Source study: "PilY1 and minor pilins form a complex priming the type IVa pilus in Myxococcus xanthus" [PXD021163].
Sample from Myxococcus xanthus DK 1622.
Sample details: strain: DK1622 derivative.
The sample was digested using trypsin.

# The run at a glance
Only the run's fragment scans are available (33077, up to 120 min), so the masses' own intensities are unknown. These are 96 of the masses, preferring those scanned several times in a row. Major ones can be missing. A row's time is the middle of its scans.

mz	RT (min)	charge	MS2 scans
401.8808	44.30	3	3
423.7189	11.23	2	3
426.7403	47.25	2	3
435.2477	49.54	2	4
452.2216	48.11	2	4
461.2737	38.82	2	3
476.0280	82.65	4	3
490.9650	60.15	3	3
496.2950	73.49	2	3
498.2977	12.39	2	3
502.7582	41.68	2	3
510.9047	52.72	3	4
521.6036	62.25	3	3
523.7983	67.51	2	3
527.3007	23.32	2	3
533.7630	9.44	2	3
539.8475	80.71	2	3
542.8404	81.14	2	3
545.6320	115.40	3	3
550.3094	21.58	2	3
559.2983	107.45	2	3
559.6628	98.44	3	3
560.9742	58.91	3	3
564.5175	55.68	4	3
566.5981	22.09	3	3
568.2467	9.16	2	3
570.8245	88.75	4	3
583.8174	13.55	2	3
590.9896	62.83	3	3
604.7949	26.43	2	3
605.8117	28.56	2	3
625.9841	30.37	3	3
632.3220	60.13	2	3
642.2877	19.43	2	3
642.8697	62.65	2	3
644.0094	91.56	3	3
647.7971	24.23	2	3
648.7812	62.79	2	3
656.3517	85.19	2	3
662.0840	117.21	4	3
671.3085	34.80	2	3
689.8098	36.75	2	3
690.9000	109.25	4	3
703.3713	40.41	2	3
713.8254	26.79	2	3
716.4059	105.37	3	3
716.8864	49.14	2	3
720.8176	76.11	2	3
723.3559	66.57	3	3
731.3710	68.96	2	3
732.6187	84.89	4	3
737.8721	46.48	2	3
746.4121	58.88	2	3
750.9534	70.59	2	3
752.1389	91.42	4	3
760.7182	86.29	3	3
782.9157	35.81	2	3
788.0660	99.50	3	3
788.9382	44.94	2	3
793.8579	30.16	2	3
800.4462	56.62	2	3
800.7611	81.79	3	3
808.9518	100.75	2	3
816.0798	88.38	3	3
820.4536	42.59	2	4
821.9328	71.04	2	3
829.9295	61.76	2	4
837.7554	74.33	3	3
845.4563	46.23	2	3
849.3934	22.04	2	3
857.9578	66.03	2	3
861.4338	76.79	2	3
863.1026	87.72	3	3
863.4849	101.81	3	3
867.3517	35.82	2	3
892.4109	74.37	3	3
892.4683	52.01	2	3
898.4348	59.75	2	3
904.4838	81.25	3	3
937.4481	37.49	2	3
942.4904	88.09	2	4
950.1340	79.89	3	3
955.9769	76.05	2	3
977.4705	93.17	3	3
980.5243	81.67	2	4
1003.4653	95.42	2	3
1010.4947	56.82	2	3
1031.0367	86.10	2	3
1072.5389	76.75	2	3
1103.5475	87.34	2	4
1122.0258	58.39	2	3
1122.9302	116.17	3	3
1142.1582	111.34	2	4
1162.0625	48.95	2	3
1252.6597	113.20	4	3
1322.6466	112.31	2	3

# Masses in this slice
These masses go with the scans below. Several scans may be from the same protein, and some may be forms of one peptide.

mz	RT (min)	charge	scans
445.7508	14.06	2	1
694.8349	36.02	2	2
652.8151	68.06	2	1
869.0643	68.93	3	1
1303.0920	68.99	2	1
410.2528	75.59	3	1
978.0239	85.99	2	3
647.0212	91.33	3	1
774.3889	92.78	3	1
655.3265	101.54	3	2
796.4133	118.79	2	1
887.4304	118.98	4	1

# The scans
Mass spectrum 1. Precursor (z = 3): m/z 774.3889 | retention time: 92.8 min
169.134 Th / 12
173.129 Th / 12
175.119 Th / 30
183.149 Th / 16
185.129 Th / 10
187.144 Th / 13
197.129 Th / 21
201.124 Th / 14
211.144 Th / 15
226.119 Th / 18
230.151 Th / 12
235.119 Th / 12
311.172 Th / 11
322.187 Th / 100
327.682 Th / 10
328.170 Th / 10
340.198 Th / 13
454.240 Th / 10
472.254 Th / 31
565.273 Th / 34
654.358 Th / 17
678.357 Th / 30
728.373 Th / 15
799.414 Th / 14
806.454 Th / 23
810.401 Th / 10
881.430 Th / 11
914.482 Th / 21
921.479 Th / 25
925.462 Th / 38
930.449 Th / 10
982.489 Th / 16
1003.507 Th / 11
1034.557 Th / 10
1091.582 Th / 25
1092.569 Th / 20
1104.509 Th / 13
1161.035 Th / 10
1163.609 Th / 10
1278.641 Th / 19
Matches: {"AGTKNPVMMLDEIDKLGADFR": "fairly high"}
Peak assignments: 169.134 internal PV-CO, 175.119 y1, 197.129 internal PV, 230.151 internal TK, 311.172 internal NPV, 322.187 y2, 328.170 internal PVM, 340.198 b4-H2O, 454.240 b5-H2O, 472.254 b5, 565.273 y5, 678.357 y6, 799.414 b8, 806.454 y7, 921.479 y8, 925.462 y16++, 930.449 b9, 982.489 y17++, 1034.557 y9, 1163.609 y10, 1278.641 y11

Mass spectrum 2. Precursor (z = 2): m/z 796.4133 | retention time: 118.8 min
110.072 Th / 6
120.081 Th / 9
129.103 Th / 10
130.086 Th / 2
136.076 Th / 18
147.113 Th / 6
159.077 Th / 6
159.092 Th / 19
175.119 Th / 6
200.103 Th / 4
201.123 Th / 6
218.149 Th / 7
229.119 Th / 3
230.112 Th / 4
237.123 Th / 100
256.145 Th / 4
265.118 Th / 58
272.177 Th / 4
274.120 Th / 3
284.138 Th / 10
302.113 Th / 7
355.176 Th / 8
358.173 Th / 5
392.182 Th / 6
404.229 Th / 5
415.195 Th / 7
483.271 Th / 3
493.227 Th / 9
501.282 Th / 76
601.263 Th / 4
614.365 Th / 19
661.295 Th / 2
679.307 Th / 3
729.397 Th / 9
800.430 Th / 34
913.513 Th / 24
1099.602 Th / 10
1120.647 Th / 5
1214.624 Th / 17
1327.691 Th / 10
Matches: {"TYLDWIADLPWAK": "high"}
Peak assignments: 129.103 y1-H2O, 130.086 y1-NH3, 136.076 Y immonium, 147.113 y1, 159.092 W immonium, 201.123 y2-NH3, 218.149 y2, 229.119 internal LD, 237.123 a2, 256.145 internal PW-CO, 265.118 b2, 274.120 internal DW-CO, 284.138 internal PW, 302.113 internal DW, 355.176 internal PWA, 392.182 internal YLD, 404.229 y3, 415.195 internal LDW, 483.271 y4-H2O, 493.227 b4, 501.282 y4, 614.365 y5, 661.295 b5-H2O, 679.307 b5, 729.397 y6, 800.430 y7, 913.513 y8, 1099.602 y9, 1214.624 y10, 1327.691 y11

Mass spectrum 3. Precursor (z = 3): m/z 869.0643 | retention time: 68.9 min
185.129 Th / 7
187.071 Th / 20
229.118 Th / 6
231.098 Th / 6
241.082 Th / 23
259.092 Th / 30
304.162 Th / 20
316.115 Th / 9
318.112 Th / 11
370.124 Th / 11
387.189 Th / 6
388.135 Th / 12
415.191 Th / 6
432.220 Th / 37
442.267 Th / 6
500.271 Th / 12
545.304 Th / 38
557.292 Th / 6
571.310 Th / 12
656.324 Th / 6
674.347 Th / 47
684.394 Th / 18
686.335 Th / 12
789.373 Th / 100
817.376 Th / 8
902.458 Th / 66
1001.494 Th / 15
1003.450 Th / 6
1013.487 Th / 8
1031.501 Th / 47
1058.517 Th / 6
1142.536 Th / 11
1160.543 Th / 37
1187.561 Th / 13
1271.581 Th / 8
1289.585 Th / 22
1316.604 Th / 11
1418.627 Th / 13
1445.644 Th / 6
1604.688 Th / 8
Matches: {"AIKEELGEMGEEEEELDELQER": "high"}
Peak assignments: 185.129 b2, 187.071 internal GE, 229.118 internal LD, 231.098 internal EE-CO, 241.082 internal EE-H2O, 259.092 internal EE, 304.162 y2, 316.115 internal GEE, 318.112 internal GEM, 370.124 internal EEE-H2O, 387.189 internal KEE, 388.135 internal EEE, 415.191 y3-NH3, 432.220 y3, 442.267 b4, 500.271 internal IKEE, 545.304 y4, 571.310 b5, 674.347 y5, 684.394 b6, 789.373 y6, 902.458 y7, 1001.494 b9, 1013.487 y8-H2O, 1031.501 y8, 1058.517 b10, 1142.536 y9-H2O, 1160.543 y9, 1187.561 b11, 1271.581 y10-H2O, 1289.585 y10, 1316.604 b12, 1418.627 y11, 1445.644 b13, 1604.688 y13

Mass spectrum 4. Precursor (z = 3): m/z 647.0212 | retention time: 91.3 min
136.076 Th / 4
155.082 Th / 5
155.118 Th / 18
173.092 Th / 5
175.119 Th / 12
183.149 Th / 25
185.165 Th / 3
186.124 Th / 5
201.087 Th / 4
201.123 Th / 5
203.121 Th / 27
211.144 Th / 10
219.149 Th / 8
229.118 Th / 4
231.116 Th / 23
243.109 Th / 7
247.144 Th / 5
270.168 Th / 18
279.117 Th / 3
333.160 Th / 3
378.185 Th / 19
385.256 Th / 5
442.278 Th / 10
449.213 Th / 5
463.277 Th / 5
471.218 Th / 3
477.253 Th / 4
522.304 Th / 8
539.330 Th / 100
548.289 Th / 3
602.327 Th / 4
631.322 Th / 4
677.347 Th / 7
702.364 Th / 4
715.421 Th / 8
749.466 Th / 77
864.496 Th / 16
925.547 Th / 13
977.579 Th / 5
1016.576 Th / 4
Matches: {"VMFVATANQLDPIPGPLR": "high"}
Peak assignments: 155.082 internal PG, 173.092 internal AT, 175.119 y1, 183.149 internal PI-CO, 201.123 internal LD-CO, 203.121 a2, 211.144 internal PI, 219.149 internal FV-CO, 229.118 internal LD, 231.116 b2, 243.109 internal NQ, 247.144 internal FV, 270.168 y5++, 279.117 internal MF, 378.185 b3, 385.256 y3, 442.278 y4, 471.218 internal NQLD, 477.253 b4, 522.304 y5-NH3, 539.330 y5, 548.289 b5, 631.322 b6-H2O, 702.364 b7-H2O, 749.466 y7, 864.496 y8, 977.579 y9

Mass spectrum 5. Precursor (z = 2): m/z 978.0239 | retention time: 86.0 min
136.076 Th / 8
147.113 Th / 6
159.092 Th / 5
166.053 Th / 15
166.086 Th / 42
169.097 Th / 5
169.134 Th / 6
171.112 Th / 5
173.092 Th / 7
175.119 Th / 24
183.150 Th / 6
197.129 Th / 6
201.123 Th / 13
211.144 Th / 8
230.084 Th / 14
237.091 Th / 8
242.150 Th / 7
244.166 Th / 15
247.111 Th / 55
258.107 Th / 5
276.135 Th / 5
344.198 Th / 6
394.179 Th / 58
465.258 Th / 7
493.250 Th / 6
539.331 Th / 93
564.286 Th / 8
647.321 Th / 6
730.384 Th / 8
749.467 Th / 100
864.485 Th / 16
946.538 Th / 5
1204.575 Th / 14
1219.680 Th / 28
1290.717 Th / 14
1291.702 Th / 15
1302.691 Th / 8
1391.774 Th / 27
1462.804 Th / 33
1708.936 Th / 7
Compared with scan 4, the neutral mass is about 15.99 Da heavier. The peaks in common include scan 4's y1, y5, y7 and y8. Shifted by that mass: scan 4's b2 to 247.111, b3 to 394.179, b4 to 493.250, b5 to 564.286.
Matches: {"VM[+15.9949]FVATANQLDPIPGPLR": "high"}
Peak assignments: 171.112 internal VA, 173.092 internal AT, 175.119 y1, 183.150 internal PI-CO, 211.144 internal PI, 242.150 internal QL, 247.111 b2, 394.179 b3, 493.250 b4, 539.331 y5, 564.286 b5, 647.321 b6-H2O, 749.467 y7, 864.485 y8, 1219.680 y11, 1290.717 y12, 1391.774 y13, 1462.804 y14, 1708.936 y16

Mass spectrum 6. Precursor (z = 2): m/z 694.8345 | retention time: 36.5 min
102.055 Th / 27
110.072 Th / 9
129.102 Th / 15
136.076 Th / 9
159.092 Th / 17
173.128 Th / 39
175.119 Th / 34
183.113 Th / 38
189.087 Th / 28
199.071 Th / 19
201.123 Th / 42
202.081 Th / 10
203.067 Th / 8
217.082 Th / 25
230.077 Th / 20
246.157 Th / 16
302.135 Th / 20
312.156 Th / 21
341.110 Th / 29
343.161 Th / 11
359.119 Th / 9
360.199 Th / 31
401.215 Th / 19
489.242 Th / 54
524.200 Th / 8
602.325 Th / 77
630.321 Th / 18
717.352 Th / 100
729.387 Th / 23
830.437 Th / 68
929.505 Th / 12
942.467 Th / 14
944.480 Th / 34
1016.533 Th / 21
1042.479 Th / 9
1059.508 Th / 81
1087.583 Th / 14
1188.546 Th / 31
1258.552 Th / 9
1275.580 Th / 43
Matches: {"ISEDNLDIENAR": "low", "LSEDNLDIENAR": "low"}
The I/L forms fit the peaks equally well.
Peak assignments for the first candidate: 102.055 E immonium, 173.128 a2, 175.119 y1, 183.113 b2-H2O, 189.087 internal SE-CO, 199.071 internal SE-H2O, 201.123 b2, 202.081 internal DN-CO, 217.082 internal SE, 230.077 internal DN, 246.157 y2, 312.156 b3-H2O, 341.110 internal EDN-H2O, 343.161 internal DNL, 359.119 internal EDN, 360.199 y3, 489.242 y4, 602.325 y5, 717.352 y6, 830.437 y7, 944.480 y8, 1042.479 y9-NH3, 1059.508 y9, 1188.546 y10, 1258.552 y11-NH3, 1275.580 y11

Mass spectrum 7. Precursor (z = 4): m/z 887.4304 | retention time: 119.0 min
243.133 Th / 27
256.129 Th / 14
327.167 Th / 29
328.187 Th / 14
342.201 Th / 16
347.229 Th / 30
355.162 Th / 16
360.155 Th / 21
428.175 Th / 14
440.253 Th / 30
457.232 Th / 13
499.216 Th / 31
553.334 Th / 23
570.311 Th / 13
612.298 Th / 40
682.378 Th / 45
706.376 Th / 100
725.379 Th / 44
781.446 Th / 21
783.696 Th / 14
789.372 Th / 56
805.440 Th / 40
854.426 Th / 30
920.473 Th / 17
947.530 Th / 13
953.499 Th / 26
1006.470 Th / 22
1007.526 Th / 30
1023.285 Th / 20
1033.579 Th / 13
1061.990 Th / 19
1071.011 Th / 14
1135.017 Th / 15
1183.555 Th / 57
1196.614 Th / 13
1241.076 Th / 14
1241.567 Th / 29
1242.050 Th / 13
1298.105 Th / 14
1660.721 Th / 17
Matches: {"GDPSAALLEVLDPEQNNTFSDHYLDVPFDLSK": "fairly high"}
Peak assignments: 243.133 internal LE, 256.129 internal PSA, 327.167 internal PSAA, 328.187 internal VLD, 342.201 internal LEV, 347.229 y3, 355.162 internal PEQ, 360.155 internal PFD, 428.175 b5, 440.253 internal PSAAL, 457.232 internal EVLD, 499.216 b6, 553.334 internal PSAALL, 612.298 b7, 706.376 y6, 725.379 b8, 789.372 y20+++, 805.440 y7, 854.426 b9, 920.473 y8, 953.499 b10, 1006.470 y17++, 1061.990 y18-NH3++, 1135.017 y19++, 1183.555 y20++, 1196.614 y10, 1241.076 y21++, 1241.567 y21++ isotope

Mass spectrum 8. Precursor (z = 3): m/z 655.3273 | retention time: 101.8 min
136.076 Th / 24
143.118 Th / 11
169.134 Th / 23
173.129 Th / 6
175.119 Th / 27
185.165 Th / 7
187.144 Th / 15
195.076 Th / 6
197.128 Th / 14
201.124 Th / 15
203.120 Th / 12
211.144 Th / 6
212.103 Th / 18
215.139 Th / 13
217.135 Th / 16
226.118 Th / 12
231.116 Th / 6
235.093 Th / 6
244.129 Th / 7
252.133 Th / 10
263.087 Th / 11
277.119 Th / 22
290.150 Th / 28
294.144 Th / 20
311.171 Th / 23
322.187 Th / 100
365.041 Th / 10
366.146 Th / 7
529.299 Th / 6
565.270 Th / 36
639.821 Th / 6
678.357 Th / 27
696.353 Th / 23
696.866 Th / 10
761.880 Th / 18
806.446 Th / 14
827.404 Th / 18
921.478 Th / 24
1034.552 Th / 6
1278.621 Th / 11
Against scan 1, the neutral mass is about 357.18 Da lighter. Recurring here: that scan's y1, y2, y5, y6, y7, y8, y9 and y11.
Matches: {"NPVMMLDEIDKLGADFR": "high"}
Peak assignments: 169.134 internal PV-CO, 175.119 y1, 195.076 b2-NH3, 197.128 internal PV, 203.120 internal VM-CO, 212.103 b2, 231.116 internal VM, 235.093 internal MM-CO, 244.129 internal DK, 263.087 internal MM, 294.144 b3-NH3, 311.171 b3, 322.187 y2, 565.270 y5, 639.821 y11++, 678.357 y6, 696.353 y12++, 761.880 y13++, 806.446 y7, 827.404 y14++, 921.478 y8, 1034.552 y9, 1278.621 y11

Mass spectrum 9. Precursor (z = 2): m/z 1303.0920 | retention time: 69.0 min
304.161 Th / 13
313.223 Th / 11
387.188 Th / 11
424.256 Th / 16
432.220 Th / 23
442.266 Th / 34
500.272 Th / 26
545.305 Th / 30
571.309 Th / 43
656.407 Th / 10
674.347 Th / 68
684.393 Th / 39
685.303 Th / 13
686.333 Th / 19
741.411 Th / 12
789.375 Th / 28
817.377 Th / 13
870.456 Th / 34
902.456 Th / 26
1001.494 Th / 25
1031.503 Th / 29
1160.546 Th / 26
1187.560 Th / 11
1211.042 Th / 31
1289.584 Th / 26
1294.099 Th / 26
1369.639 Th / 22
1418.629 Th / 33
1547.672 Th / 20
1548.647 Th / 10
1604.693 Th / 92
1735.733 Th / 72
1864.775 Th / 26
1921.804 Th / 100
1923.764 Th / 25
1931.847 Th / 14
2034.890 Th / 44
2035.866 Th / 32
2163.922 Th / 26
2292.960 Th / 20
The same neutral mass as scan 3, in a different charge state and at about the same time. Recurring here: that scan's y5, y6, y7, y8, y9, y10, y11 and y13.
Matches: {"AIKEELGEMGEEEEELDELQER": "high"}
Peak assignments: 304.161 y2, 313.223 b3, 387.188 internal KEE, 424.256 b4-H2O, 432.220 y3, 442.266 b4, 500.272 internal IKEE, 545.305 y4, 571.309 b5, 674.347 y5, 684.393 b6, 741.411 b7, 789.375 y6, 870.456 b8, 902.456 y7, 1001.494 b9, 1031.503 y8, 1160.546 y9, 1187.560 b11, 1211.042 y20++, 1289.584 y10, 1294.099 parent-H2O++, 1418.629 y11, 1547.672 y12, 1604.693 y13, 1735.733 y14, 1864.775 y15, 1921.804 y16, 1931.847 b17, 2034.890 y17, 2163.922 y18, 2292.960 y19

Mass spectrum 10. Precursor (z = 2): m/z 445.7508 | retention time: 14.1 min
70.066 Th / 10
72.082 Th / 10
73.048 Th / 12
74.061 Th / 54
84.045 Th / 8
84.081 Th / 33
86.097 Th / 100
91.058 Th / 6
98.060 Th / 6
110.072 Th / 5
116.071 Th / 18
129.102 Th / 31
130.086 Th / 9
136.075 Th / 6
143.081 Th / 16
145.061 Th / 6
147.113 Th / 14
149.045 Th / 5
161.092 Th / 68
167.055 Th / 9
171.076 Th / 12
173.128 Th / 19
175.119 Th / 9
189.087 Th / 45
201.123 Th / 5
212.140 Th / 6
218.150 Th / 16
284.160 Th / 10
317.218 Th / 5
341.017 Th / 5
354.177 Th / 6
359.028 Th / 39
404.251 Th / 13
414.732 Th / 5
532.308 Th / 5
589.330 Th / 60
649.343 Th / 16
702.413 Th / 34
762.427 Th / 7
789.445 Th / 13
Matches: {"TSLGQSVAK": "high"}
Peak assignments: 72.082 V immonium, 74.061 a1, 84.045 Q-NH3 immonium, 84.081 K-NH3 immonium, 86.097 L/I immonium, 129.102 y1-H2O, 130.086 y1-NH3, 147.113 y1, 161.092 a2, 171.076 b2-H2O, 189.087 b2, 201.123 y2-NH3, 218.150 y2, 284.160 b3-H2O, 317.218 y3, 404.251 y4, 532.308 y5, 589.330 y6, 702.413 y7, 789.445 y8

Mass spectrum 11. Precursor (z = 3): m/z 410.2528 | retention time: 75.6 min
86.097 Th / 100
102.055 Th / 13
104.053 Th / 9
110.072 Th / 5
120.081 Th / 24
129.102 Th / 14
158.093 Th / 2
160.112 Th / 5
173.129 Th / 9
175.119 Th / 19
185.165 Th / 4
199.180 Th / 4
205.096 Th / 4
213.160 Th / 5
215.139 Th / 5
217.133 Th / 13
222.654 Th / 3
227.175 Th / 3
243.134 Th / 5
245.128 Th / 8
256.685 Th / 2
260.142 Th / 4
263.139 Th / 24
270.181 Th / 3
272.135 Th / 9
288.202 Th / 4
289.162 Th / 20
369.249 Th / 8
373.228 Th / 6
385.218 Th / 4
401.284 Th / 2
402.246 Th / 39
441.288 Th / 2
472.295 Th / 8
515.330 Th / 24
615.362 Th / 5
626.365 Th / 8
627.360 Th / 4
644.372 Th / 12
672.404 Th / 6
Matches: {"MKLVLELLNR": "high"}
Peak assignments: 86.097 L/I immonium, 102.055 E immonium, 104.053 M immonium, 158.093 y1-NH3, 175.119 y1, 185.165 internal LV-CO, 199.180 internal LL-CO, 213.160 internal LV, 215.139 internal LE-CO, 227.175 internal LL, 243.134 internal LE, 260.142 b2, 272.135 y2-NH3, 289.162 y2, 373.228 b3, 385.218 y3-NH3, 402.246 y3, 472.295 b4, 515.330 y4, 626.365 y5-H2O, 644.372 y5

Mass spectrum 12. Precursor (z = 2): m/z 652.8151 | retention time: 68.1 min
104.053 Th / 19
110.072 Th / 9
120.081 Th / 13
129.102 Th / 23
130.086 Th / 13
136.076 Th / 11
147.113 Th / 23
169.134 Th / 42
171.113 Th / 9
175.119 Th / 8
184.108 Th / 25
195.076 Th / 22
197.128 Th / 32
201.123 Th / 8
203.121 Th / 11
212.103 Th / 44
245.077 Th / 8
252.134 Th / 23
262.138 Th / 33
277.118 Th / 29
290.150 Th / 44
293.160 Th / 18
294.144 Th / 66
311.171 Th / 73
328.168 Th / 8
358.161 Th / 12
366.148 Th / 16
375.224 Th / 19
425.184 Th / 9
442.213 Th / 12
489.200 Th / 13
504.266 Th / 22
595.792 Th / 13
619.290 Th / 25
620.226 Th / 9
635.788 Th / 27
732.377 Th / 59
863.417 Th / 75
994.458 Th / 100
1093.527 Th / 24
Against scan 8, this peptide measures about 659.34 Da lighter. Recurring here: scan 8's b2 and b3. Moved by the same mass: scan 8's y8 to 262.138 (y2 here), y11 to 619.290 (y5 here).
Matches: {"NPVMMLDEIDK": "high"}
Peak assignments: 104.053 M immonium, 129.102 y1-H2O, 130.086 y1-NH3, 147.113 y1, 169.134 internal PV-CO, 184.108 a2, 195.076 b2-NH3, 197.128 internal PV, 212.103 b2, 245.077 internal DE, 262.138 y2, 293.160 b3-H2O, 294.144 b3-NH3, 311.171 b3, 328.168 internal PVM, 358.161 internal LDE, 375.224 y3, 425.184 b4-NH3, 442.213 b4, 489.200 internal MLDE, 504.266 y4, 595.792 y10++, 619.290 y5, 732.377 y6, 863.417 y7, 994.458 y8, 1093.527 y9

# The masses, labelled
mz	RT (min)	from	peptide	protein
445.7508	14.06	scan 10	TSLGQSVAK	lon2
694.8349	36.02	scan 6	ISEDNLDIENAR (I or L uncertain)	lon2
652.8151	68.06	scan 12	NPVMMLDEIDK	lon2
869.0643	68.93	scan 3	AIKEELGEMGEEEEELDELQER	lon2
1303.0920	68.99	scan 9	AIKEELGEMGEEEEELDELQER	lon2
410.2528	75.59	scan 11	MKLVLELLNR	lon2
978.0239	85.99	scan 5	VM[+15.9949]FVATANQLDPIPGPLR	lon2
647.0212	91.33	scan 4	VMFVATANQLDPIPGPLR	lon2
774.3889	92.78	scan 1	AGTKNPVMMLDEIDKLGADFR	lon2
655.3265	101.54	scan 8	NPVMMLDEIDKLGADFR	lon2
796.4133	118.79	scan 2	TYLDWIADLPWAK	lon2
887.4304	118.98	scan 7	GDPSAALLEVLDPEQNNTFSDHYLDVPFDLSK	lon2

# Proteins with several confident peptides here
- Scans 1, 2, 3, 4, 5, 6, 7, 8, 9, 10, 11 and 12: 10 peptides of Lon protease 2 (lon2, P36774). These scans cover residues 216-225, 259-280, 316-340, 386-394 and 436-506 of its 827 residues.